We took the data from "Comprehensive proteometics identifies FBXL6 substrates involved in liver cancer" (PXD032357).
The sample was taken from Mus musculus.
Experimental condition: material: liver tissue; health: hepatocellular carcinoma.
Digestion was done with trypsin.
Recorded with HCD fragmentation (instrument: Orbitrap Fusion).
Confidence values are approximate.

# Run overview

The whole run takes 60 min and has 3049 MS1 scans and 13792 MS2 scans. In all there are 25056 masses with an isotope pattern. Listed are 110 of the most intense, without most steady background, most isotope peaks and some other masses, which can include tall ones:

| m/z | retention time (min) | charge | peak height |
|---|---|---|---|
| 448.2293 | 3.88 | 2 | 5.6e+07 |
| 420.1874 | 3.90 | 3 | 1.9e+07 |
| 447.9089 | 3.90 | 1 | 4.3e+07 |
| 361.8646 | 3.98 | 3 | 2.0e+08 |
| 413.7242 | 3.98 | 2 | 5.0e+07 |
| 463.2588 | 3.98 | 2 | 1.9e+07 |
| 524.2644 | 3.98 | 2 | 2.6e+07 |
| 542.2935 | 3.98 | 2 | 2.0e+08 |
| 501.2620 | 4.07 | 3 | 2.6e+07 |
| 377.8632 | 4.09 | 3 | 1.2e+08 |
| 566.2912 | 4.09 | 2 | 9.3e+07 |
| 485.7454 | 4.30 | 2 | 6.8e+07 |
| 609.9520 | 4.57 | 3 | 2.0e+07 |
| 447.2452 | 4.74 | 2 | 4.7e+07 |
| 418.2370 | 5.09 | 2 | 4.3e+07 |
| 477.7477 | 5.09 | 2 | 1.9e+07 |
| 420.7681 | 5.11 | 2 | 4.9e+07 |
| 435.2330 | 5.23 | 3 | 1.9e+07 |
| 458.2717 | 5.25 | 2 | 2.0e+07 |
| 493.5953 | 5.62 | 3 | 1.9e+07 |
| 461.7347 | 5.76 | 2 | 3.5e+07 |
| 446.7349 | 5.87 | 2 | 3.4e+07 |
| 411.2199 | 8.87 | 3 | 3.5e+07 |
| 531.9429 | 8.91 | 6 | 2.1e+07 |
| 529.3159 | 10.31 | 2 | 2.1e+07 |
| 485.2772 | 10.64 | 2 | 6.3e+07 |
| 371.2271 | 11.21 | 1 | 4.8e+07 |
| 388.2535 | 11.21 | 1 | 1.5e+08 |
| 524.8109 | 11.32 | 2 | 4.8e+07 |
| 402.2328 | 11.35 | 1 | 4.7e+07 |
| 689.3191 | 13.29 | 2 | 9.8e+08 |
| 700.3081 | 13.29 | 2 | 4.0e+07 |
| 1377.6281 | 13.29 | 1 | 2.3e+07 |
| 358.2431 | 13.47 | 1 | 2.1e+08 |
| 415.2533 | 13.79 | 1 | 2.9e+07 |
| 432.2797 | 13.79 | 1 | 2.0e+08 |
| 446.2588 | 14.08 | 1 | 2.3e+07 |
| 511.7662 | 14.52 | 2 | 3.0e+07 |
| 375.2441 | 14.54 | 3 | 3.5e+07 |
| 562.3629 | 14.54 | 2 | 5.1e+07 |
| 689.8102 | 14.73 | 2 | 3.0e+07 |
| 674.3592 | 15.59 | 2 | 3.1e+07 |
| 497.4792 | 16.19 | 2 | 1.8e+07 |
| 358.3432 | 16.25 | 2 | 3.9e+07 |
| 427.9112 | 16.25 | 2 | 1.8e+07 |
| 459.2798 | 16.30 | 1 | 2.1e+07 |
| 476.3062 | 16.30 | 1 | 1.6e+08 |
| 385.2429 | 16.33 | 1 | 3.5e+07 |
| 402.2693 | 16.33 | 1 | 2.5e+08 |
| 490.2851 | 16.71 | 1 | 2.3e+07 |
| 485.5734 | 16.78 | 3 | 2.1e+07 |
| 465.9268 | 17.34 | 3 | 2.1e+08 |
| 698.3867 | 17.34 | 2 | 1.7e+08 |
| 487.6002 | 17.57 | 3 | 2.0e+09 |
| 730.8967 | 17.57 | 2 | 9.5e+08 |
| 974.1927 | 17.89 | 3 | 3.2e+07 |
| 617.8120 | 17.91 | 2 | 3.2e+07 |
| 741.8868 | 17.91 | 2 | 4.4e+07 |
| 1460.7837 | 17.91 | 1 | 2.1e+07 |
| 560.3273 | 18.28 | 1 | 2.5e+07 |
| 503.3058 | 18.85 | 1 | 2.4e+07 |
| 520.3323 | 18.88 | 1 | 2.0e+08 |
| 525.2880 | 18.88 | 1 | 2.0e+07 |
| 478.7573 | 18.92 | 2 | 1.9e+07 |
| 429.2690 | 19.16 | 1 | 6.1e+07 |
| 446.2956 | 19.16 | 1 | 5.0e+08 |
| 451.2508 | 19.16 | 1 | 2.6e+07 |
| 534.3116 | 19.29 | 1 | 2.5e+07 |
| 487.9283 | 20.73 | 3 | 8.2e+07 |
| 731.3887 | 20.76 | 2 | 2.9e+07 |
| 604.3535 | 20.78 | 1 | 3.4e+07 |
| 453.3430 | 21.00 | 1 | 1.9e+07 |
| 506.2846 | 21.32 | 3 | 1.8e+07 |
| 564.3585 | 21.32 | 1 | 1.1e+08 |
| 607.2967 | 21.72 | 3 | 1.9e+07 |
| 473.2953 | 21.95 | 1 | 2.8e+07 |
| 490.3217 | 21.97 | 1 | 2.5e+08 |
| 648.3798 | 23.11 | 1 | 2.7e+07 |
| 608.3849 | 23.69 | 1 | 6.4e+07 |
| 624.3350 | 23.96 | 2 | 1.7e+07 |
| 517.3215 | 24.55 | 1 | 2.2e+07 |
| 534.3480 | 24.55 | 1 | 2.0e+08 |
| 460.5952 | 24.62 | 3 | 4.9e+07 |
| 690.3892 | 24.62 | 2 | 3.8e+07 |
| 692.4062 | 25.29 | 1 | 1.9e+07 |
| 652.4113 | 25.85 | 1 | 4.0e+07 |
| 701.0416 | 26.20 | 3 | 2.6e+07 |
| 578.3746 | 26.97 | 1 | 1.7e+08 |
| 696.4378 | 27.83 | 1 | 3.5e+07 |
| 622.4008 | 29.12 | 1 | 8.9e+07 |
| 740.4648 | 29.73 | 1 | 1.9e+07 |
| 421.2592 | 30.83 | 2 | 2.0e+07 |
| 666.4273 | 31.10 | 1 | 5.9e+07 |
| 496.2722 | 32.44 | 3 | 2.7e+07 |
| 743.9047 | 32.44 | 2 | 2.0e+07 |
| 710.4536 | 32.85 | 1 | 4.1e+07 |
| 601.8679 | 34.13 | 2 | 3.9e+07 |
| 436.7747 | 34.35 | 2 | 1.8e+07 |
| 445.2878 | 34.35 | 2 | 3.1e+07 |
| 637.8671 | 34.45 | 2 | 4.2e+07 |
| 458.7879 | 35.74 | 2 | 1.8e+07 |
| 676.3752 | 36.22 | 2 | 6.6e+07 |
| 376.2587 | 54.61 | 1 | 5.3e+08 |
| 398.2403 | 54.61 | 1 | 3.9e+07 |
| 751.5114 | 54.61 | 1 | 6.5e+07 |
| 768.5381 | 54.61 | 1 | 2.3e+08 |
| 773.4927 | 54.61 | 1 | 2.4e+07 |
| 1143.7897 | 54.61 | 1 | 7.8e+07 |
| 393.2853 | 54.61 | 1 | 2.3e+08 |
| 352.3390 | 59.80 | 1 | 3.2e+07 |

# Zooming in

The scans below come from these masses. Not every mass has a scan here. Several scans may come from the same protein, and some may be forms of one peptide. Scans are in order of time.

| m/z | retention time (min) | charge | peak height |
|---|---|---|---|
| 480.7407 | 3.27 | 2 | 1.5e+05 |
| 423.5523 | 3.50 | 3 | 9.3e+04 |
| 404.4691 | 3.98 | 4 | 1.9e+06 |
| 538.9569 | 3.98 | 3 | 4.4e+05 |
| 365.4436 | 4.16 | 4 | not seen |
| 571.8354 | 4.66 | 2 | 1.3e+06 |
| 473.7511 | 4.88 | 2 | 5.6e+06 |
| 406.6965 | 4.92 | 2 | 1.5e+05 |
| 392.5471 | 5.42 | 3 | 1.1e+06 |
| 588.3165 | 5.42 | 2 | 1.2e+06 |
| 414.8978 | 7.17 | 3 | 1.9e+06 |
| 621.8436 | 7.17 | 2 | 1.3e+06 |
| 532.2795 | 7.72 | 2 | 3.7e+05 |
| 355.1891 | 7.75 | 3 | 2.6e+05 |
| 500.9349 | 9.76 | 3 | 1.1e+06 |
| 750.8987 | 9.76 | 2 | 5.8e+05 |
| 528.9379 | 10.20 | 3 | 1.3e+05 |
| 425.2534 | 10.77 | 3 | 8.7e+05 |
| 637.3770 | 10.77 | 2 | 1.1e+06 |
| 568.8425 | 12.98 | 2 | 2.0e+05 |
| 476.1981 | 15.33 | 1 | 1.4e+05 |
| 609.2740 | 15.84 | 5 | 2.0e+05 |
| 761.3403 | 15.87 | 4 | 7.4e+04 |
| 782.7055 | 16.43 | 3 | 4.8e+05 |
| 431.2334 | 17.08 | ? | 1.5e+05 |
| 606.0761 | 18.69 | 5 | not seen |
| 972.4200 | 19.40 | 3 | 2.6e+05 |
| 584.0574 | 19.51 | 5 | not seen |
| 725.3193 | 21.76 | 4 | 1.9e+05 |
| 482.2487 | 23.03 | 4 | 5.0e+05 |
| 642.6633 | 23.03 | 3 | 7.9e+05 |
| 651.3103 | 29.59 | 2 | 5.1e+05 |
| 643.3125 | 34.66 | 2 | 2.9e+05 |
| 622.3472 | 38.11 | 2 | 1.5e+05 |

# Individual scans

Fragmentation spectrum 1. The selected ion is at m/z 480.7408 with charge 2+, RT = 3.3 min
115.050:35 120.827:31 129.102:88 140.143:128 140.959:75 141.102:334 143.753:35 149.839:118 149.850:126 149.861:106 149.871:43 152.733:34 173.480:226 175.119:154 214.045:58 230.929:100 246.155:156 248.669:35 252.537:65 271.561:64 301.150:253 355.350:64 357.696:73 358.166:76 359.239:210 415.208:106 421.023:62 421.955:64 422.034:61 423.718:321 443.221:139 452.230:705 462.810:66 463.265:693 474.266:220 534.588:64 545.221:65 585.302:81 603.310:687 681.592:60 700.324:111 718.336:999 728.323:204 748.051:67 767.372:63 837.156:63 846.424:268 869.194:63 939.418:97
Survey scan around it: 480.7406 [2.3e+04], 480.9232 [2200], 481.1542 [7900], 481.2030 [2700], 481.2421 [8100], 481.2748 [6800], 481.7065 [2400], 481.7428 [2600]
Best hit: K(+114.04)DEDIAR
Conf.: 99%
From: Coiled-coil domain-containing protein 50 (Ccdc50, Q810U5)
Peak assignments: y6 = 718.336 | y5 = 603.310 | y4 = 474.266 | y3 = 359.239 | y2 = 246.155 | y1 = 175.119 | y6-H2O = 700.324 | y5-H2O = 585.302

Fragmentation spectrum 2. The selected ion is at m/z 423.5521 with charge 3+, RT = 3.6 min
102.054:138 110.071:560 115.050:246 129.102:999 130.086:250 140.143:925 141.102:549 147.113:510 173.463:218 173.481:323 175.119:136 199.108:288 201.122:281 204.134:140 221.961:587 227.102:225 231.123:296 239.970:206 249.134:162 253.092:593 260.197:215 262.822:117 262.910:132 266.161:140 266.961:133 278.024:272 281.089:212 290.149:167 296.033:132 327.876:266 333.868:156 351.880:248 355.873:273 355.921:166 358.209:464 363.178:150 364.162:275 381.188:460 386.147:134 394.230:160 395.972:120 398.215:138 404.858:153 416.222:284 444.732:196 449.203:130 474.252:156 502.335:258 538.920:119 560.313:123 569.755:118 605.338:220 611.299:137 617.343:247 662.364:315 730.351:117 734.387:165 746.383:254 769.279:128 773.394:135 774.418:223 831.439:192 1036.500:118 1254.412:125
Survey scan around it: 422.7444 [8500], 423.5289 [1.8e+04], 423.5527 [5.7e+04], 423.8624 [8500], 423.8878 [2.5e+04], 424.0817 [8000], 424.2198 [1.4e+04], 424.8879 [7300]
Best hit: KHDPEC(+57.02)K(+114.04)LK
Conf.: 99%
From: Coiled-coil domain-containing protein 50 (Ccdc50, Q810U5)
Peak assignments: y1-H2O = 129.102 | H immonium = 110.071 | y1 = 147.113 | b3 = 381.188 | y4 = 662.364 | b3-NH3 = 364.162 | y3 = 502.335 | y1-NH3 = 130.086 | y2 = 260.197 | y6++ = 444.732 | b2-NH3 = 249.134 | b3-H2O = 363.178 | b2 = 266.161 | E immonium = 102.054 | y5-H2O = 773.394

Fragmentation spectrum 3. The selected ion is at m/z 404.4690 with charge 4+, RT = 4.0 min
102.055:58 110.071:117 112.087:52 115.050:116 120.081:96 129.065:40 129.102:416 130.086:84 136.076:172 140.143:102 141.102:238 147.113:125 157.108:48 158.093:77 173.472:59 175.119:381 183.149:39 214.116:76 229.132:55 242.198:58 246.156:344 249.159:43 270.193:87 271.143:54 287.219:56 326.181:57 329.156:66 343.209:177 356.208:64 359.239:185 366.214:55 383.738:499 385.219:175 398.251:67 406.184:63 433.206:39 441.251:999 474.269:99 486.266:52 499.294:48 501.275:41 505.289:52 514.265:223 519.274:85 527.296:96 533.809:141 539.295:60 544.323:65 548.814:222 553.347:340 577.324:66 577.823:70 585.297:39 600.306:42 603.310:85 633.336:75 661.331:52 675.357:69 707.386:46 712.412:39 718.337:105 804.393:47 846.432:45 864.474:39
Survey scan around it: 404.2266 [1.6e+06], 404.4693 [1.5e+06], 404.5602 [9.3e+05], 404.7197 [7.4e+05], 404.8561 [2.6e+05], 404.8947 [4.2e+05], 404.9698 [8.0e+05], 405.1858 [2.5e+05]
Relative to scan 1, the neutral mass is about 654.38 Da heavier. Shared peaks include that scan's y1, y2, y3, y4, y5 and y6.
Best hit: RIQEK(+114.04)KDEDIAR
Conf.: 95%
From: Coiled-coil domain-containing protein 50 (Ccdc50, Q810U5)
Peak assignments: y1 = 175.119 | y2 = 246.156 | y3 = 359.239 | b5++ = 385.219 | y6 = 718.337 | y4 = 474.269 | b4 = 527.296 | b2 = 270.193 | y5 = 603.310 | y1-NH3 = 158.093 | b3 = 398.251 | a2 = 242.198 | E immonium = 102.055 | y2-NH3 = 229.132 | R-NH3 immonium = 112.087 | internal K(+114.04)KD = 486.266 | y1-H2O = 157.108 | y7 = 846.432 | y9-H2O++ = 600.306 | y5-H2O = 585.297

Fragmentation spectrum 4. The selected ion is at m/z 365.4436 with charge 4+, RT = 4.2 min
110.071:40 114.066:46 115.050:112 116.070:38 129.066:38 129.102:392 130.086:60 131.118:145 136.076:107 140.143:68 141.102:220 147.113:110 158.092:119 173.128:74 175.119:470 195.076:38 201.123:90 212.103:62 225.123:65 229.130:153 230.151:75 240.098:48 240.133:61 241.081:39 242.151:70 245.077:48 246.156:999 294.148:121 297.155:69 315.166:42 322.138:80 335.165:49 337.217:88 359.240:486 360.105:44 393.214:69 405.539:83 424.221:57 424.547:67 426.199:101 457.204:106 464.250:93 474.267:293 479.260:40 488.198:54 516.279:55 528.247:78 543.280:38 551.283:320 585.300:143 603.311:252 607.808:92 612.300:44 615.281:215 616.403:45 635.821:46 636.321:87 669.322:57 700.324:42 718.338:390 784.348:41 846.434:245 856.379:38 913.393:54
Compared with scan 3, this peptide measures about 156.10 Da lighter. The peaks in common include that scan's y1, y2, y3, y4, y5, y6 and y7. Shifted by that mass: scan 3's b3 to 242.151 (b2 here).
Best hit: IQEK(+114.04)KDEDIAR
Conf.: 85%
Other contenders: IQEKK(+114.04)DEDIAR (15%)
The doubt is over which residue is modified.
From: Coiled-coil domain-containing protein 50 (Ccdc50, Q810U5)
Peak assignments (best match): y2 = 246.156 | y3 = 359.240 | y1 = 175.119 | y6 = 718.338 | y4 = 474.267 | y5 = 603.311 | y7 = 846.434 | y2-NH3 = 229.130 | y5-H2O = 585.300 | y1-NH3 = 158.092 | b2 = 242.151 | b2-NH3 = 225.123 | internal KDED = 488.198 | internal DE = 245.077 | internal DED = 360.105 | y6-H2O = 700.324

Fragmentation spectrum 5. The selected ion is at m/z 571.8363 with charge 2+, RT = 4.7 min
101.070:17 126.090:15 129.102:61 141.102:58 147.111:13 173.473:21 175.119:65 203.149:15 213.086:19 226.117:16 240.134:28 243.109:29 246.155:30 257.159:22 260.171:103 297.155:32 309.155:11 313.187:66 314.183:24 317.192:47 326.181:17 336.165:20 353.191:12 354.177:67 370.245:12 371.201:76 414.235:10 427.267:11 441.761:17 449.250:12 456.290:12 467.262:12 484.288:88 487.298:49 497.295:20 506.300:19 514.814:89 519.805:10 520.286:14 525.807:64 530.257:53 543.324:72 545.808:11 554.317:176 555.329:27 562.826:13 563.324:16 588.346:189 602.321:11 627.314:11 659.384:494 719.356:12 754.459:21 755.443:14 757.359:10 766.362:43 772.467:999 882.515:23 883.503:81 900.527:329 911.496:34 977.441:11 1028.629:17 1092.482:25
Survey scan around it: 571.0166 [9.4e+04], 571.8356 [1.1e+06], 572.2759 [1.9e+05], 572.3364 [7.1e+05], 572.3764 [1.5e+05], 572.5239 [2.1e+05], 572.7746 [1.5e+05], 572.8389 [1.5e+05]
Best hit: K(+114.04)QIRDQLK
Conf.: 45%
Other contenders: QK(+114.04)IRDQLK (25%)
These differ by one swap of neighbours.
Peak assignments (best match): y6 = 772.467 | y5 = 659.384 | y7 = 900.527 | b3 = 484.288 | y7-NH3 = 883.503 | b2 = 371.201 | b2-NH3 = 354.177 | y1-H2O = 129.102 | y7-H2O = 882.515 | y6-H2O = 754.459 | y7-H2O++ = 441.761 | Q immonium = 101.070 | prec-NH3++ = 563.324 | y6-NH3 = 755.443 | y1 = 147.111 | prec-H2O++ = 562.826 | a3 = 456.290 | y3-H2O = 370.245 | b2-H2O = 353.191 | b3-NH3 = 467.262

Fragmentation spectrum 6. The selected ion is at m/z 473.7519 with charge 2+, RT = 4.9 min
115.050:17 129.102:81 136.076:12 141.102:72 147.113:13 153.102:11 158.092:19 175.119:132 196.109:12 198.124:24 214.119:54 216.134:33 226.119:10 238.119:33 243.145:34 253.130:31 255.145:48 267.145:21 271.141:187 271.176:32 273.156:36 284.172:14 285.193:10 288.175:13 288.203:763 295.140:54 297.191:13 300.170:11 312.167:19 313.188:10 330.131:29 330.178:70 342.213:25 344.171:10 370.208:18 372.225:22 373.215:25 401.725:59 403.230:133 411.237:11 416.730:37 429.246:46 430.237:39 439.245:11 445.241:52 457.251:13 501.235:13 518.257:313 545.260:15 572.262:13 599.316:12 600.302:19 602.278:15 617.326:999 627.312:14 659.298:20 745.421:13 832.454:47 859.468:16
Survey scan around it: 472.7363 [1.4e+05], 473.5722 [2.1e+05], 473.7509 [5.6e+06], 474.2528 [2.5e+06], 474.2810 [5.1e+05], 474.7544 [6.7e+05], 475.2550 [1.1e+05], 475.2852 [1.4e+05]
Best hit: SK(+114.04)VDDLR
Conf.: 99%
From: 26S proteasome regulatory subunit 4 (Psmc1, P62192)
Peak assignments: y5 = 617.326 | y2 = 288.203 | y4 = 518.257 | y3 = 403.230 | y1 = 175.119 | b2 = 330.178 | b3 = 429.246 | y6++ = 430.237 | y2-NH3 = 271.176 | internal VDD = 330.131 | internal K(+114.04)V = 342.213 | b5 = 659.298 | y1-NH3 = 158.092 | y5-NH3 = 600.302 | b2-H2O = 312.167 | y6 = 859.468 | y4-NH3 = 501.235 | y5-H2O = 599.316 | b3-H2O = 411.237

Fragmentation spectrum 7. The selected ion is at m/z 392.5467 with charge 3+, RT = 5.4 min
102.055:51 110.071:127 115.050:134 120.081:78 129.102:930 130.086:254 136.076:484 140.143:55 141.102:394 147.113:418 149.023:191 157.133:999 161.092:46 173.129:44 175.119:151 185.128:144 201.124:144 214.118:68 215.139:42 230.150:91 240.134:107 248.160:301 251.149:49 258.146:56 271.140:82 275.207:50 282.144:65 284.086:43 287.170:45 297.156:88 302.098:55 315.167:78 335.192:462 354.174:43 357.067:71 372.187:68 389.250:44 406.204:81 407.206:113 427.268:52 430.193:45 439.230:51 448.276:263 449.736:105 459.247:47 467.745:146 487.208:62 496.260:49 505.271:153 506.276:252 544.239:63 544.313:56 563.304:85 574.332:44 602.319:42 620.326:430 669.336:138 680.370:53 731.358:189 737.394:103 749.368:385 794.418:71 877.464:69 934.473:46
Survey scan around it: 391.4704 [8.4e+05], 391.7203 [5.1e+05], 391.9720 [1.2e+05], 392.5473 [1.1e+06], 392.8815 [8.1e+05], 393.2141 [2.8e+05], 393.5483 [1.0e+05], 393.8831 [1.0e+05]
Best hit: AIK(+114.04)EGDLSTK
Conf.: 99%
From: Protein-glutamine gamma-glutamyltransferase 2 (Tgm2, P21981)
Peak assignments: a2 = 157.133 | y1-H2O = 129.102 | y3 = 335.192 | y6 = 620.326 | y1 = 147.113 | y7 = 749.368 | y2 = 248.160 | y4 = 448.276 | y1-NH3 = 130.086 | y7-H2O = 731.358 | internal LS = 201.124 | b2 = 185.128 | y2-H2O = 230.150 | y5 = 563.304 | internal K(+114.04)E = 372.187 | internal K(+114.04)EGD = 544.239 | internal EGD = 302.098 | b3 = 427.268 | E immonium = 102.055 | y8++ = 496.260 | internal LS-CO = 173.129 | internal EGD-H2O = 284.086 | y6-H2O = 602.319

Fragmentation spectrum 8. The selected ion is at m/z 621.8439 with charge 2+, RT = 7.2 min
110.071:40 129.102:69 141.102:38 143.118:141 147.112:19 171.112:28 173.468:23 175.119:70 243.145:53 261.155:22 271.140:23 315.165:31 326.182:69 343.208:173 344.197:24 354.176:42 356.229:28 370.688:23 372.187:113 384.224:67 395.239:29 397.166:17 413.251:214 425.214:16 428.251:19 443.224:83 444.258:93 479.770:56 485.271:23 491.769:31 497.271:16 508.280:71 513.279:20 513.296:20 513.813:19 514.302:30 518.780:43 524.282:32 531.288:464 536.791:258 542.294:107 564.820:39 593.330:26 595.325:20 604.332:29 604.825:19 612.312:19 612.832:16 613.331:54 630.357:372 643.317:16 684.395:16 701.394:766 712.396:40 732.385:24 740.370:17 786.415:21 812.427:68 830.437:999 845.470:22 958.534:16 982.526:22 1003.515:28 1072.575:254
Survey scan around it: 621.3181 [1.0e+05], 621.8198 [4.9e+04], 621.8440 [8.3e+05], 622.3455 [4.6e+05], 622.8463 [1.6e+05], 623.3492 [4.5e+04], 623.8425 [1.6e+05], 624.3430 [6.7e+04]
Best hit: GIK(+114.04)EAVSTPAR
Conf.: 99%
From: Coiled-coil domain-containing protein 50 (Ccdc50, Q810U5)
Peak assignments: y8 = 830.437 | y7 = 701.394 | y5 = 531.288 | y6 = 630.357 | y9++ = 536.791 | y9 = 1072.575 | b3 = 413.251 | y3 = 343.208 | a2 = 143.118 | internal K(+114.04)E = 372.187 | b4 = 542.294 | y4 = 444.258 | internal K(+114.04)EA = 443.224 | y1 = 175.119 | y3-NH3 = 326.182 | y8-H2O = 812.427 | b5 = 613.331 | internal K(+114.04)E-H2O = 354.176 | b6 = 712.396 | b4-H2O = 524.282 | b3-H2O = 395.239 | b2 = 171.112 | internal IK(+114.04) = 356.229 | y10++ = 593.330 | internal IK(+114.04)E = 485.271 | y5-H2O = 513.279 | b5-H2O = 595.325 | internal K(+114.04)EA-H2O = 425.214 | prec-H2O++ = 612.832

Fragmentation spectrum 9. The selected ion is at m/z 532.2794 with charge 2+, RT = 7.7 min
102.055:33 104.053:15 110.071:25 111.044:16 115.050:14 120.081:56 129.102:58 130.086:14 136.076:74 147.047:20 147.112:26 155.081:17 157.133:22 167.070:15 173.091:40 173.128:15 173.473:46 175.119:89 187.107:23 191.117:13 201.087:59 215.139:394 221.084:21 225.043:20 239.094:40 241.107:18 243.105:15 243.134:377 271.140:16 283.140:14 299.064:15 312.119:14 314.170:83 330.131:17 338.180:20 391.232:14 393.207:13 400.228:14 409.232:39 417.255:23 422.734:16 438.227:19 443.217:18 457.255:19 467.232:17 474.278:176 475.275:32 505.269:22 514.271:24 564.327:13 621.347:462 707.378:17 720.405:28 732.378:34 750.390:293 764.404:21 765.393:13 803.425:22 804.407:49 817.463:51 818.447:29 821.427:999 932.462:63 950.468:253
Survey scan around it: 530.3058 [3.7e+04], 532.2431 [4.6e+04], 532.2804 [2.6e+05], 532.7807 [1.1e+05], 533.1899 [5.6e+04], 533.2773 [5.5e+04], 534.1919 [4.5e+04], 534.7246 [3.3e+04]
Best hit: LEAEFGK(+114.04)R
Conf.: 99%
From: Selenocysteine lyase (Scly, Q9JLI6)
Peak assignments: y6 = 821.427 | y4 = 621.347 | a2 = 215.139 | b2 = 243.134 | y5 = 750.390 | y7 = 950.468 | y3 = 474.278 | y1 = 175.119 | b3 = 314.170 | y7-H2O = 932.462 | internal EA = 201.087 | F immonium = 120.081 | y6-NH3 = 804.407 | internal EA-CO = 173.091 | y5-H2O = 732.378 | E immonium = 102.055 | y2 = 417.255 | y3-NH3 = 457.255 | b4 = 443.217 | internal EAE = 330.131 | internal EAE-H2O = 312.119 | y2-NH3 = 400.228

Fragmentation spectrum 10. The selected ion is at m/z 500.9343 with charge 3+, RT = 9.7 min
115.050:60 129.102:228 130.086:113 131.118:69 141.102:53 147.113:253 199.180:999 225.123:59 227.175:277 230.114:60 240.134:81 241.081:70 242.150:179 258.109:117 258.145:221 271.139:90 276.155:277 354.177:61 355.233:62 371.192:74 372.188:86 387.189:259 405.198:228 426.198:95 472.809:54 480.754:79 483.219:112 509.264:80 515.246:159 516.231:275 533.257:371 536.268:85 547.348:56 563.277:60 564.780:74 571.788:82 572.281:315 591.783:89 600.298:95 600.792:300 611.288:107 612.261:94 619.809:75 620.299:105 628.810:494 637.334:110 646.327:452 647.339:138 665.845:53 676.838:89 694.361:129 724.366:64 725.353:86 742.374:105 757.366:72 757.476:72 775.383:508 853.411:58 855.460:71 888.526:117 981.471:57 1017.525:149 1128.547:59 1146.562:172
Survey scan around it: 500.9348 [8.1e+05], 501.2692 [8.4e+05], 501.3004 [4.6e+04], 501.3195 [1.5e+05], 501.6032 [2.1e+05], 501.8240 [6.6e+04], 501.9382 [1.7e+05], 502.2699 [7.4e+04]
Best hit: LLQEK(+114.04)ELQEEK
Conf.: 99%
From: Coiled-coil domain-containing protein 50 (Ccdc50, Q810U5)
Peak assignments: a2 = 199.180 | y6 = 775.383 | y9-H2O++ = 628.810 | y4 = 533.257 | b2 = 227.175 | y2 = 276.155 | y4-NH3 = 516.231 | y3-H2O = 387.189 | y1 = 147.113 | y3 = 405.198 | y1-H2O = 129.102 | y2-H2O = 258.145 | internal LQ = 242.150 | y8 = 1146.562 | y4-H2O = 515.246 | y7 = 1017.525 | y10++ = 694.361 | internal QE = 258.109 | y1-NH3 = 130.086 | internal EK(+114.04) = 372.188 | y7++ = 509.264 | internal LQE = 371.192 | y8-H2O++ = 564.780 | y6-H2O = 757.366 | b6 = 855.460 | b3 = 355.233 | internal EK(+114.04)-H2O = 354.177 | internal QE-CO = 230.114 | y8-H2O = 1128.547

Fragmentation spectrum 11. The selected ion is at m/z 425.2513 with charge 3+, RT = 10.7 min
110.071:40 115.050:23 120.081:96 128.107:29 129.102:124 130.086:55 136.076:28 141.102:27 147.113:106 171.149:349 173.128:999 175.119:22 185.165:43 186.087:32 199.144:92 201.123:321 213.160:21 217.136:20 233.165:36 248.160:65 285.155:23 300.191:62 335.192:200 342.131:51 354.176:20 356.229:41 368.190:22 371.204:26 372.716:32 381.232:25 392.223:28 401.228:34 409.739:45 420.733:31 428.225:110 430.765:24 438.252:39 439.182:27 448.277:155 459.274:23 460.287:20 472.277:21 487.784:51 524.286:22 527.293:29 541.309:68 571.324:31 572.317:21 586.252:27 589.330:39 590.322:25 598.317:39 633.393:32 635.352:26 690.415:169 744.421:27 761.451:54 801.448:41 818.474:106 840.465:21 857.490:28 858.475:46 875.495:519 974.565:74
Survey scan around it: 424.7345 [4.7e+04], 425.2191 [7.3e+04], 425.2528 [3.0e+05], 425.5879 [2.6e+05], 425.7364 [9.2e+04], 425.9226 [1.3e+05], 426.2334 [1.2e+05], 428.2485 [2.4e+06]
Best hit: SLVVGQK(+114.04)ISTK
Conf.: 90%
From: Protein-glutamine gamma-glutamyltransferase 2 (Tgm2, P21981)
Peak assignments: a2 = 173.128 | y7 = 875.495 | internal VV-CO = 171.149 | b2 = 201.123 | y3 = 335.192 | y5 = 690.415 | y4 = 448.277 | y1-H2O = 129.102 | internal GQK(+114.04) = 428.225 | y6 = 818.474 | y1 = 147.113 | internal VV = 199.144 | y8 = 974.565 | internal GQK(+114.04)I = 541.309 | y2 = 248.160 | b3 = 300.191 | y1-NH3 = 130.086 | y8++ = 487.784 | y7-NH3 = 858.475 | y6++ = 409.739 | internal LV-CO = 185.165 | internal K(+114.04)I = 356.229 | y6-NH3 = 801.448 | y7++ = 438.252 | y6-NH3++ = 401.228 | internal GQ = 186.087 | internal QK(+114.04)IS = 571.324 | internal VGQK(+114.04) = 527.293 | y7-H2O = 857.490 | internal QK(+114.04) = 371.204 | internal VGQ = 285.155 | internal LV = 213.160

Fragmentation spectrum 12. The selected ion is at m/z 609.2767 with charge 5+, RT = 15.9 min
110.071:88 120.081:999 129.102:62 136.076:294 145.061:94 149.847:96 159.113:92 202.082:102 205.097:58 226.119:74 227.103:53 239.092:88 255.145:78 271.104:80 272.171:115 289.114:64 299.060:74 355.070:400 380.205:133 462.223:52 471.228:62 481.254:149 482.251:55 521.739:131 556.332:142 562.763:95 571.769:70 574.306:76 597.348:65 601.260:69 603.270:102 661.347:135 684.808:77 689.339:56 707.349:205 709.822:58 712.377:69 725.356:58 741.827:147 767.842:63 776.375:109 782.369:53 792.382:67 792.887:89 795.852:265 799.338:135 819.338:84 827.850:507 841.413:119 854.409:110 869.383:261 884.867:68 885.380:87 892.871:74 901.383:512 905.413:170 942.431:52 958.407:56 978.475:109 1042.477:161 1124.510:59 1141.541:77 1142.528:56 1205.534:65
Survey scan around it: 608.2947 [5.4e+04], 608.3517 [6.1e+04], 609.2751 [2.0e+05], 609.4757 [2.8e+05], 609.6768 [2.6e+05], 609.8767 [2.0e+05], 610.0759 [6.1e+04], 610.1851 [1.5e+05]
Best hit: K(+114.04)HTPEFSGGSVFGDNYYHEDGGM(+15.99)KPR
Conf.: 99%
From: Coiled-coil domain-containing protein 50 (Ccdc50, Q810U5)
Peak assignments: F immonium = 120.081 | y15++ = 901.383 | y14++ = 827.850 | Y immonium = 136.076 | y14-CH4SO++ = 795.852 | y15-CH4SO++ = 869.383 | b5 = 707.349 | y8 = 905.413 | y9 = 1042.477 | b3 = 481.254 | y12++ = 741.827 | y6 = 661.347 | y13++ = 799.338 | b2 = 380.205 | y9++ = 521.739 | y8-CH4SO = 841.413 | y2 = 272.171 | b6 = 854.409 | y7 = 776.375 | y9-CH4SO = 978.475 | internal SGG = 202.082 | y10++ = 603.270 | b10-H2O++ = 562.763 | internal SG = 145.061 | H immonium = 110.071 | y14-NH3++ = 819.338 | y2-NH3 = 255.145 | y11++ = 684.808 | y10-CH4SO = 1141.541 | y15-NH3++ = 892.871 | b10++ = 571.769 | y7-CH4SO = 712.377 | y15+++ = 601.260 | y6-CH4SO = 597.348 | y10 = 1205.534 | internal SGGS = 289.114 | b7++ = 471.228 | b10-H2O = 1124.510 | internal FG = 205.097 | b10 = 1142.528 | b5-H2O = 689.339 | internal PE = 227.103 | b7-H2O++ = 462.223

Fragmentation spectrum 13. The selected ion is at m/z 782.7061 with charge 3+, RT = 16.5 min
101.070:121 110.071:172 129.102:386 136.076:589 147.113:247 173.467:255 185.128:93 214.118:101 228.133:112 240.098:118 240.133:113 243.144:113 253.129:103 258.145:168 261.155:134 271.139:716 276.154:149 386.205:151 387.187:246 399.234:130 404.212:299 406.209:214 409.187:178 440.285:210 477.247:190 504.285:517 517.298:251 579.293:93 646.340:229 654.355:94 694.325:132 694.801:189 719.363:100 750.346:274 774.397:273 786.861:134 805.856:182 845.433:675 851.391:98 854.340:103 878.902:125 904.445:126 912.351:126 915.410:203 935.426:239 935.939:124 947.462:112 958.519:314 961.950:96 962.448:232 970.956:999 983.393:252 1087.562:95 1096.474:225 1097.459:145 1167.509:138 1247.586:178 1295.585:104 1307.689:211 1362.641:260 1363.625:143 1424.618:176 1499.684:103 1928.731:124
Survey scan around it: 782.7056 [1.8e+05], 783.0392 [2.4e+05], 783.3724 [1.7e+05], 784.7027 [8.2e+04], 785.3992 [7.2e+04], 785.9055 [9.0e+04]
Best hit: YK(+114.04)ALEQHDC(+57.02)EIAQEIQEK
Conf.: 99%
From: Coiled-coil domain-containing protein 50 (Ccdc50, Q810U5)
Peak assignments: y16++ = 970.956 | y7 = 845.433 | Y immonium = 136.076 | y1-H2O = 129.102 | y8 = 958.519 | y3 = 404.212 | y12++ = 750.346 | y6 = 774.397 | y11 = 1362.641 | y4 = 517.298 | y1 = 147.113 | y3-NH3 = 387.187 | y15++ = 935.426 | y16-NH3++ = 962.448 | y5 = 646.340 | b2 = 406.209 | b14++ = 915.410 | b3 = 477.247 | b10++ = 694.801 | y13-NH3++ = 805.856 | y10 = 1247.586 | H immonium = 110.071 | y2-H2O = 258.145 | y3-H2O = 386.205 | y2 = 276.154 | b12++ = 786.861 | y14++ = 878.902 | Q immonium = 101.070 | y12 = 1499.684 | b5 = 719.363 | y16-H2O++ = 961.950 | y9 = 1087.562 | internal AL = 185.128

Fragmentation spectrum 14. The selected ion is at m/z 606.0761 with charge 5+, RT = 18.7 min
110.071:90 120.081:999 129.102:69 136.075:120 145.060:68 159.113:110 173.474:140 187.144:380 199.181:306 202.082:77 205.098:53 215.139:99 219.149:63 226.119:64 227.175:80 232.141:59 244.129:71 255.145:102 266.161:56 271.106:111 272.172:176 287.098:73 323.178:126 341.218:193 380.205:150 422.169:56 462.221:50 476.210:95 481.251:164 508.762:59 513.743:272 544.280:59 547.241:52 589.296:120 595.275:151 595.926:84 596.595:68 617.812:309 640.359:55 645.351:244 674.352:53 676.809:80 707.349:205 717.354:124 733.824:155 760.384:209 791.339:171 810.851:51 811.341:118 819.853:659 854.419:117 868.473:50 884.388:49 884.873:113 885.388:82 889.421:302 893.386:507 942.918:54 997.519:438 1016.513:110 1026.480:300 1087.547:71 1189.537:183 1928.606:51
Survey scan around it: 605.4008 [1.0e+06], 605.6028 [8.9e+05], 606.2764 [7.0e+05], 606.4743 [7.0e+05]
Compared with scan 12, the neutral mass is about 16.00 Da lighter. Recurring here: scan 12's b2, b3, b5, b6 and y2. Shifted by that mass, divided by the ion's charge: that scan's y6 to 645.351, y7 to 760.384, y8 to 889.421, y9 to 1026.480, y9++ to 513.743.
Best hit: K(+114.04)HTPEFSGGSVFGDNYYHEDGGMKPR
Conf.: 99%
From: Coiled-coil domain-containing protein 50 (Ccdc50, Q810U5)
Peak assignments: F immonium = 120.081 | y14++ = 819.853 | y15++ = 893.386 | y8 = 889.421 | y9 = 1026.480 | y9++ = 513.743 | y6 = 645.351 | y7 = 760.384 | b5 = 707.349 | y10 = 1189.537 | y2 = 272.172 | y13++ = 791.339 | b3 = 481.251 | y12++ = 733.824 | y10++ = 595.275 | b2 = 380.205 | y6++ = 323.178 | Y immonium = 136.075 | y14-NH3++ = 811.341 | b6 = 854.419 | y15-NH3++ = 884.873 | y2-NH3 = 255.145 | H immonium = 110.071 | y15+++ = 595.926 | y11++ = 676.809 | internal SGG = 202.082 | internal GDN = 287.098 | internal GSV = 244.129 | internal SG = 145.060 | internal GSV-H2O = 226.119 | y4++ = 266.161 | y16++ = 942.918 | internal FG = 205.098 | y14-H2O++ = 810.851 | b7-H2O++ = 462.221 | y15-H2O++ = 884.388

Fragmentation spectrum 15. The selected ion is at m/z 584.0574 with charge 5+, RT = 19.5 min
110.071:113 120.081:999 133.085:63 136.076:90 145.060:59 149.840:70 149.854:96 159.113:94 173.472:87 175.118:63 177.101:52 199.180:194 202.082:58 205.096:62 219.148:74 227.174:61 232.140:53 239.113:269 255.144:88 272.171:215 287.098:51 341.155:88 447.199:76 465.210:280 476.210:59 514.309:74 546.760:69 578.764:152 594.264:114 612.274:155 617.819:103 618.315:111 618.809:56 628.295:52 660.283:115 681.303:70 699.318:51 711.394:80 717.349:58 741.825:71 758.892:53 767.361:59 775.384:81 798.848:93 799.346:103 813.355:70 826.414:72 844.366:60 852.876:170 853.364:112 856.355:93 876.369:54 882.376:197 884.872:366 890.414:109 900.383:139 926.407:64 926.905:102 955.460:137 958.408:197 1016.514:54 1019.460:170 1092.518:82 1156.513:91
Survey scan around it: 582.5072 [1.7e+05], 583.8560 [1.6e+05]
Best hit: HTPEFSGGSVFGDNYYHEDGGM(+15.99)K(+114.04)PR picked at isotope +2
Conf.: 99%
From: Coiled-coil domain-containing protein 50 (Ccdc50, Q810U5)
Peak assignments: F immonium = 120.081 | y14++ = 884.872 | b4 = 465.210 | b2 = 239.113 | y2 = 272.171 | b9-H2O = 882.376 | y15++ = 958.408 | y14-CH4SO++ = 852.876 | y8 = 1019.460 | b5 = 612.274 | y9++ = 578.764 | b9 = 900.383 | y8-CH4SO = 955.460 | y10++ = 660.283 | b5-H2O = 594.264 | H immonium = 110.071 | y7 = 890.414 | y12++ M+1 = 799.346 | y13++ = 856.355 | y12++ = 798.848 | y9 = 1156.513 | Y immonium = 136.076 | b6-H2O++ = 341.155 | y2-NH3 = 255.144 | y9-CH4SO = 1092.518 | y6 = 775.384 | y6-CH4SO = 711.394 | b4-H2O = 447.199 | y3 = 514.309 | y7-CH4SO = 826.414 | y11++ = 741.825 | b8 = 813.355 | b6-H2O = 681.303 | y9-CH4SO++ = 546.760 | y24+++ = 926.407 | y1 = 175.118 | internal FG = 205.096 | internal SG = 145.060 | internal SGG = 202.082 | y14-NH3++ = 876.369 | internal FG-CO = 177.101 | y10-CH4SO++ = 628.295 | internal GDN = 287.098 | b6 = 699.318

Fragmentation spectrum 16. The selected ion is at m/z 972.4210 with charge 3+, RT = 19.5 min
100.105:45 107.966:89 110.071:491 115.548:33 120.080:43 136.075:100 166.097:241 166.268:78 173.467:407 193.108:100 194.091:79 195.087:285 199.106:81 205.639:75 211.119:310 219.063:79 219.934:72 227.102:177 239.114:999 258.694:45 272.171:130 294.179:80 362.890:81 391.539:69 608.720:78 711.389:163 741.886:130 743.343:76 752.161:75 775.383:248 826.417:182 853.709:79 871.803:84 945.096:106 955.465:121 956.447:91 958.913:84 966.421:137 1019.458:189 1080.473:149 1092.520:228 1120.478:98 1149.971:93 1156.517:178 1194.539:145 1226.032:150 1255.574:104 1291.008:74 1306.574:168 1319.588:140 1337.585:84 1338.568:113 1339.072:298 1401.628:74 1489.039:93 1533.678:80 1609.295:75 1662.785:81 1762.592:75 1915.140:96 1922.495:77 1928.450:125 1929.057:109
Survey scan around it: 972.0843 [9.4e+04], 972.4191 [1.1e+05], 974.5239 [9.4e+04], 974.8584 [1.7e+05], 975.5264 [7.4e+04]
Best hit: HTPEFSGGSVFGDNYYHEDGGM(+15.99)K(+114.04)PR picked at isotope +1
Conf.: 80%
Other contenders: HTPEFSGGSVFGDN(+0.98)YYHEDGGM(+15.99)K(+114.04)PR (5%)
The extra dalton could be deamidation or an isotope peak.
From: Coiled-coil domain-containing protein 50 (Ccdc50, Q810U5)
Peak assignments (best match): b2 = 239.114 | H immonium = 110.071 | a2 = 211.119 | y23++ M+1 = 1339.072 | y6 = 775.383 | y9-CH4SO = 1092.520 | y8 = 1019.458 | y7-CH4SO = 826.417 | y9 = 1156.517 | y23-CH4SO++ = 1306.574 | y6-CH4SO = 711.389 | y10 = 1319.588 | prec-NH3+++ = 966.421 | y2 = 272.171 | y23++ = 1338.568 | y10-CH4SO = 1255.574 | Y immonium = 136.075 | F immonium = 120.080

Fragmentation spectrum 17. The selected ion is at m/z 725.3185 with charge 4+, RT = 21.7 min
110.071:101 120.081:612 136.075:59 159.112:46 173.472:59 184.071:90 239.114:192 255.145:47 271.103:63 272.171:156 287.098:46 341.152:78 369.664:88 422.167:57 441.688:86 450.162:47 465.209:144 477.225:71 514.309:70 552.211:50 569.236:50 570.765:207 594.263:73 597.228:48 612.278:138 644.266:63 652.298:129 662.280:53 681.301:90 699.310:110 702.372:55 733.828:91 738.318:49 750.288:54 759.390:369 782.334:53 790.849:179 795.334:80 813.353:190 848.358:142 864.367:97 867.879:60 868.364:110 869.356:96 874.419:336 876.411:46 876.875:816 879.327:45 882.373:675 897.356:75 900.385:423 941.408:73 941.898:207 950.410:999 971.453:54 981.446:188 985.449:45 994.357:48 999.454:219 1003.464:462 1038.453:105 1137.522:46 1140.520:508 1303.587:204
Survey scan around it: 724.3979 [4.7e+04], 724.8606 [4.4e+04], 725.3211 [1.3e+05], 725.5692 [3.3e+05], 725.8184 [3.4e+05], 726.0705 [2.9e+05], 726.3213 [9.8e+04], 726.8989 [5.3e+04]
Best hit: HTPEFSGGSVFGDNYYHEDGGMK(+114.04)PR
Conf.: 99%
From: Coiled-coil domain-containing protein 50 (Ccdc50, Q810U5)
Peak assignments: y15++ = 950.410 | y14++ = 876.875 | b9-H2O = 882.373 | F immonium = 120.081 | y9 = 1140.520 | y8 = 1003.464 | b9 = 900.385 | y6 = 759.390 | y7 = 874.419 | b10 = 999.454 | y9++ = 570.765 | y15-NH3++ = 941.898 | y10 = 1303.587 | b2 = 239.114 | b8 = 813.353 | b10-H2O = 981.446 | y12++ = 790.849 | y2 = 272.171 | b4 = 465.209 | y13++ = 848.358 | b5 = 612.278 | y10++ = 652.298 | b6 = 699.310 | y14-NH3++ = 868.364 | H immonium = 110.071 | y11++ = 733.828 | b6-H2O = 681.301 | b7-H2O++ = 369.664 | b9-H2O++ = 441.688 | b8-H2O = 795.334 | b6-H2O++ = 341.152 | b5-H2O = 594.263 | y15-H2O++ = 941.408 | y3 = 514.309 | Y immonium = 136.075 | y5 = 702.372 | a10 = 971.453 | y12-NH3++ = 782.334 | b7-H2O = 738.318 | y2-NH3 = 255.145 | internal GDNY = 450.162 | internal GDN = 287.098 | y8-H2O = 985.449

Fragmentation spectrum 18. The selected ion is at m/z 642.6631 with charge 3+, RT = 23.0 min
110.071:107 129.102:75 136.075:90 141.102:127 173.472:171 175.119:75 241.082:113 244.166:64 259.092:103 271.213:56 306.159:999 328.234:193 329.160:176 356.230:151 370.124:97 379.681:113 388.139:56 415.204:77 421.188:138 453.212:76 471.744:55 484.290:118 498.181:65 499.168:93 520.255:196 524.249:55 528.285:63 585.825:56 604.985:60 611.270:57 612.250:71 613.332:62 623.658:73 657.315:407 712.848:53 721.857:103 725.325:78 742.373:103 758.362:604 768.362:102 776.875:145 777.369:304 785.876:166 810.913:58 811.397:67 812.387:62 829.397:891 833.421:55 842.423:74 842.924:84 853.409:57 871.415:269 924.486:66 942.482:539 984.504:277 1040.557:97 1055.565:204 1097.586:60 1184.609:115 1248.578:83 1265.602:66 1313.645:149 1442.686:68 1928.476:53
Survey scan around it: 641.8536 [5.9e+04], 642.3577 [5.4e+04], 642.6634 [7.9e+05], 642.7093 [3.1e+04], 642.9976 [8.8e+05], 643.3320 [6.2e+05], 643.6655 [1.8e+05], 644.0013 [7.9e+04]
Best hit: K(+114.04)LQEEELLATHVDMR
Conf.: 99%
From: Coiled-coil domain-containing protein 50 (Ccdc50, Q810U5)
Peak assignments: y2 = 306.159 | y7 = 829.397 | y6 = 758.362 | y8 = 942.482 | y5 = 657.315 | y13-NH3++ = 777.369 | b7 = 984.504 | b6 = 871.415 | y9 = 1055.565 | y4 = 520.255 | a2 = 328.234 | y5++ = 329.160 | y13++ = 785.876 | b2 = 356.230 | y11 = 1313.645 | y13-H2O++ = 776.875 | y3 = 421.188 | b3 = 484.290 | y10 = 1184.609 | y6++ = 379.681 | internal EE-H2O = 241.082 | H immonium = 110.071 | y12++ = 721.857 | internal EE = 259.092 | b5 = 742.373 | y14++ M+1 = 842.924 | y7++ = 415.204 | internal THVD = 453.212 | y1 = 175.119 | y14++ = 842.423 | y12 = 1442.686 | y7-H2O = 811.397 | y9++ = 528.285 | b4 = 613.332 | b8 = 1097.586 | b13++ = 810.913 | b6-H2O = 853.409 | y14-H2O++ = 833.421 | y8++ = 471.744 | y12-H2O++ = 712.848

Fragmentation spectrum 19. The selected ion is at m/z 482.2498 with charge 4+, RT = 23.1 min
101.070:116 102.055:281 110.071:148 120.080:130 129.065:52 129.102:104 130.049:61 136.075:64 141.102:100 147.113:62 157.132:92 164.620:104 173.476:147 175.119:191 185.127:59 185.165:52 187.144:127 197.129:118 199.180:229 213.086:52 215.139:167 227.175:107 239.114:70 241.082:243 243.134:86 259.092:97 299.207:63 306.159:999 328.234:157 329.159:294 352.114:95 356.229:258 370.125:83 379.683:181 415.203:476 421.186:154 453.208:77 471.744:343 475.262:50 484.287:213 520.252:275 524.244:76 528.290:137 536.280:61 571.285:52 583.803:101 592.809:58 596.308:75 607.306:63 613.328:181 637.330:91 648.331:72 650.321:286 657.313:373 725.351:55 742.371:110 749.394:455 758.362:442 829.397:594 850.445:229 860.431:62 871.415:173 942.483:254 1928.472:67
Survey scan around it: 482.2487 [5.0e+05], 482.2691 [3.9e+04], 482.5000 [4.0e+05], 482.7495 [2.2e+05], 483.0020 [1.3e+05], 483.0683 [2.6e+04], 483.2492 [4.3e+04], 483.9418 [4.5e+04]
The same neutral mass as scan 18, at another charge and at about the same time. Recurring here: that scan's y5++, y6, y6++, y7, y7++, y8, y8++ and y9++.
Best hit: K(+114.04)LQEEELLATHVDMR
Conf.: 99%
From: Coiled-coil domain-containing protein 50 (Ccdc50, Q810U5)
Peak assignments: y2 = 306.159 | y7 = 829.397 | y7++ = 415.203 | y6 = 758.362 | y5 = 657.313 | y8++ = 471.744 | y5++ = 329.159 | E immonium = 102.055 | y4 = 520.252 | b2 = 356.229 | y8 = 942.483 | internal EE-H2O = 241.082 | internal LL-CO = 199.180 | b3 = 484.287 | y1 = 175.119 | b4 = 613.328 | y6++ = 379.683 | b6 = 871.415 | internal EL-CO = 215.139 | a2 = 328.234 | y3 = 421.186 | H immonium = 110.071 | y9++ = 528.290 | Q immonium = 101.070 | b5 = 742.371 | internal LL = 227.175 | y10-H2O++ = 583.803 | internal EE = 259.092 | internal LA-CO = 157.132 | internal EL = 243.134 | internal THVD = 453.208 | b4-NH3 = 596.308 | internal TH = 239.114 | internal LA = 185.127 | y10++ = 592.809 | b5-NH3 = 725.351

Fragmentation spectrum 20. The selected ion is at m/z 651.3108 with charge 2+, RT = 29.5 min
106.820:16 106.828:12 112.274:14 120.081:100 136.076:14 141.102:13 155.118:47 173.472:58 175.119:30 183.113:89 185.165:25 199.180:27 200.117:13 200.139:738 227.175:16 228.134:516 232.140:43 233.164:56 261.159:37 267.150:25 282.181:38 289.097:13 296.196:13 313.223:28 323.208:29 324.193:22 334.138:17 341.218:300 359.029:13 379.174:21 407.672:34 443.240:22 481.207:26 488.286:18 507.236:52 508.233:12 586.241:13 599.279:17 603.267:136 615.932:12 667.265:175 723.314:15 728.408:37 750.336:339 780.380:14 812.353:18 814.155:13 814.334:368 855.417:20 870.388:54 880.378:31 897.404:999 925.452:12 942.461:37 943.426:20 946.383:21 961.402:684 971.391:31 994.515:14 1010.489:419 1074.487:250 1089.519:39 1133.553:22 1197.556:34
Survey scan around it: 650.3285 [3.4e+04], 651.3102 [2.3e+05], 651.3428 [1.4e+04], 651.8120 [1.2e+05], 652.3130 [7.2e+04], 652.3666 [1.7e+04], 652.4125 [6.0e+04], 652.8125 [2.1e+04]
Best hit: NLIFFC(+57.02)QM(+15.99)GR
Conf.: 99%
From: Thiosulfate sulfurtransferase (rhodanese)-like domain containing 1 (Tstd1, E9PY03)
Peak assignments: y7-CH4SO = 897.404 | a2 = 200.139 | y7 = 961.402 | b2 = 228.134 | y8-CH4SO = 1010.489 | y6 = 814.334 | y6-CH4SO = 750.336 | b3 = 341.218 | y8 = 1074.487 | y5 = 667.265 | y5-CH4SO = 603.267 | F immonium = 120.081 | internal IF-CO = 233.164 | y4 = 507.236 | y2 = 232.140 | internal IF = 261.159 | y6++ = 407.672 | y1 = 175.119 | b3-H2O = 323.208 | a3 = 313.223 | internal LI-CO = 199.180 | y7++ = 481.207 | b3-NH3 = 324.193 | y3 = 379.174 | b4 = 488.286 | y5++ = 334.138 | internal LI = 227.175 | internal C(+57.02)Q = 289.097

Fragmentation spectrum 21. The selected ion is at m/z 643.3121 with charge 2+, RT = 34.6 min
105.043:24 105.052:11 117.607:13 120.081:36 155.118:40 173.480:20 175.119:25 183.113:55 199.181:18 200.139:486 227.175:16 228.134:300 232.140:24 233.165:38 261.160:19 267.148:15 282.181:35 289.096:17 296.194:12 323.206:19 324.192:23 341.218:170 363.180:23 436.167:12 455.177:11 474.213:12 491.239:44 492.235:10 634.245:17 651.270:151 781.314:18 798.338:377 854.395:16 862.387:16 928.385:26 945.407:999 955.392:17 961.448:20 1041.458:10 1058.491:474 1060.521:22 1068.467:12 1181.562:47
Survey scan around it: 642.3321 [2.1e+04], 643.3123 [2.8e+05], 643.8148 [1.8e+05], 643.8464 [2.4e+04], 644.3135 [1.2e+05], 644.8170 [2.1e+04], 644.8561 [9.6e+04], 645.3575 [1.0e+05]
Against scan 20, this peptide measures about 16.00 Da lighter. The peaks in common include that scan's b2, b3, y1 and y2. Shifted by that mass: that scan's y3 to 363.180, y4 to 491.239, y5 to 651.270, y6 to 798.338, y7 to 945.407.
Best hit: NLIFFC(+57.02)QMGR
Conf.: 99%
From: Thiosulfate sulfurtransferase (rhodanese)-like domain containing 1 (Tstd1, E9PY03)
Peak assignments: y7 = 945.407 | a2 = 200.139 | y8 = 1058.491 | y6 = 798.338 | b2 = 228.134 | b3 = 341.218 | y5 = 651.270 | y4 = 491.239 | internal IF-CO = 233.165 | F immonium = 120.081 | y7-NH3 = 928.385 | y1 = 175.119 | y2 = 232.140 | y3 = 363.180 | b3-NH3 = 324.192 | b3-H2O = 323.206 | internal IF = 261.160 | internal LI-CO = 199.181 | y6-NH3 = 781.314 | internal C(+57.02)Q = 289.096 | y5-NH3 = 634.245 | internal LI = 227.175 | internal FC(+57.02)Q = 436.167 | y4-NH3 = 474.213 | internal FFC(+57.02) = 455.177 | y8-NH3 = 1041.458

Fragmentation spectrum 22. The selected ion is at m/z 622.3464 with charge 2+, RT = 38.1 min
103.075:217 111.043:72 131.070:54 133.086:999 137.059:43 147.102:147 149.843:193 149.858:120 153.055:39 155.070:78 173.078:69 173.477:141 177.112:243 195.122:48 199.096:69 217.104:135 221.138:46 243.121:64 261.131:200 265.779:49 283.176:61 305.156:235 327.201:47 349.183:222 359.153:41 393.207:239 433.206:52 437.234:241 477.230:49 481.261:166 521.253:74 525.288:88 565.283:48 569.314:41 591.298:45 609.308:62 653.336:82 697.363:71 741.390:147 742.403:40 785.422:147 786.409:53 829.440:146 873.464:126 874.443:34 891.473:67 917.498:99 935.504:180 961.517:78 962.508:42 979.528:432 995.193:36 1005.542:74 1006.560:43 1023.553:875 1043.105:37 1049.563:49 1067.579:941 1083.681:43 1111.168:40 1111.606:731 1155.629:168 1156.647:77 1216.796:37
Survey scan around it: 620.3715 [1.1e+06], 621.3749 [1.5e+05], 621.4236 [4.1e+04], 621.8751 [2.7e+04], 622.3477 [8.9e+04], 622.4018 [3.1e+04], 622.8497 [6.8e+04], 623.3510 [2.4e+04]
Best hit: no confident match

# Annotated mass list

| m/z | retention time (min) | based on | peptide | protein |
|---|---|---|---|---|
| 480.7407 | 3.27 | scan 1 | K(+114.04)DEDIAR | Ccdc50 |
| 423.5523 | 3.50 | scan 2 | KHDPEC(+57.02)K(+114.04)LK | Ccdc50 |
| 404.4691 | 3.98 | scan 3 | RIQEK(+114.04)KDEDIAR | Ccdc50 |
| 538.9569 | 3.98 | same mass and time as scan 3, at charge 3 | RIQEK(+114.04)KDEDIAR | Ccdc50 |
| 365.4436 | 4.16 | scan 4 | IQEK(+114.04)KDEDIAR (site uncertain) | Ccdc50 |
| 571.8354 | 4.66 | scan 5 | K(+114.04)QIRDQLK (only a guess) | - |
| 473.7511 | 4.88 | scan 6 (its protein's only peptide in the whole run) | SK(+114.04)VDDLR | Psmc1 (rests on one peptide) |
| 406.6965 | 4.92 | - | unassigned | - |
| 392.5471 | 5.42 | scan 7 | AIK(+114.04)EGDLSTK | Tgm2 |
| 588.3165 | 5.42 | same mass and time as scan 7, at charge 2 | AIK(+114.04)EGDLSTK | Tgm2 |
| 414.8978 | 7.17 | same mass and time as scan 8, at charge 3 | GIK(+114.04)EAVSTPAR | Ccdc50 |
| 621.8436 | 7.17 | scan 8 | GIK(+114.04)EAVSTPAR | Ccdc50 |
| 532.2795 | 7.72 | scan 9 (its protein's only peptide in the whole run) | LEAEFGK(+114.04)R | Scly (rests on one peptide) |
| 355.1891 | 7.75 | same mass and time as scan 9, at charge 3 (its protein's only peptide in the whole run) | LEAEFGK(+114.04)R | Scly (rests on one peptide) |
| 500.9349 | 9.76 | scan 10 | LLQEK(+114.04)ELQEEK | Ccdc50 |
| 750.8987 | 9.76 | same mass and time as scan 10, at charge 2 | LLQEK(+114.04)ELQEEK | Ccdc50 |
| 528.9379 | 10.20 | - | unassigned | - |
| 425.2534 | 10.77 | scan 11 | SLVVGQK(+114.04)ISTK | Tgm2 |
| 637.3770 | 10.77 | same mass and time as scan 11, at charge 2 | SLVVGQK(+114.04)ISTK | Tgm2 |
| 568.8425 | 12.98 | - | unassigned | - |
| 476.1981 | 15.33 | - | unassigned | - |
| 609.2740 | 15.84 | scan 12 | K(+114.04)HTPEFSGGSVFGDNYYHEDGGM(+15.99)KPR | Ccdc50 |
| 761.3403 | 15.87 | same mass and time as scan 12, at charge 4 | K(+114.04)HTPEFSGGSVFGDNYYHEDGGM(+15.99)KPR | Ccdc50 |
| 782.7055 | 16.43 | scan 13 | YK(+114.04)ALEQHDC(+57.02)EIAQEIQEK | Ccdc50 |
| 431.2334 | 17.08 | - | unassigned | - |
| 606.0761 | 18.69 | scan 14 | K(+114.04)HTPEFSGGSVFGDNYYHEDGGMKPR | Ccdc50 |
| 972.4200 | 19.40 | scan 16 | HTPEFSGGSVFGDNYYHEDGGM(+15.99)K(+114.04)PR picked at isotope +1 (uncertain) | Ccdc50 |
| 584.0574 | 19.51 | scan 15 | HTPEFSGGSVFGDNYYHEDGGM(+15.99)K(+114.04)PR picked at isotope +2 | Ccdc50 |
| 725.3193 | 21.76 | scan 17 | HTPEFSGGSVFGDNYYHEDGGMK(+114.04)PR | Ccdc50 |
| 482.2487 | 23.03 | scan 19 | K(+114.04)LQEEELLATHVDMR | Ccdc50 |
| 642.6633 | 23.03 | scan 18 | K(+114.04)LQEEELLATHVDMR | Ccdc50 |
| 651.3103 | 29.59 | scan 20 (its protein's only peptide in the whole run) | NLIFFC(+57.02)QM(+15.99)GR | Tstd1 (rests on one peptide) |
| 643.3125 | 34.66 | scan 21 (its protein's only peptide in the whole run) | NLIFFC(+57.02)QMGR | Tstd1 (rests on one peptide) |
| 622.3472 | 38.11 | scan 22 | unassigned | - |

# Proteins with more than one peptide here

- Scans 1, 2, 3, 4, 8, 10, 12, 13, 14, 15, 16, 17, 18 and 19: 10 peptides of Coiled-coil domain-containing protein 50 (Ccdc50, Q810U5). These scans cover residues 77-94, 103-125, 129-165, 181-195 and 232-240 of its 305 residues.
- Scans 7 and 11: 2 peptides of Protein-glutamine gamma-glutamyltransferase 2 (Tgm2, P21981). These scans cover residues 378-387 and 419-429 of its 686 residues.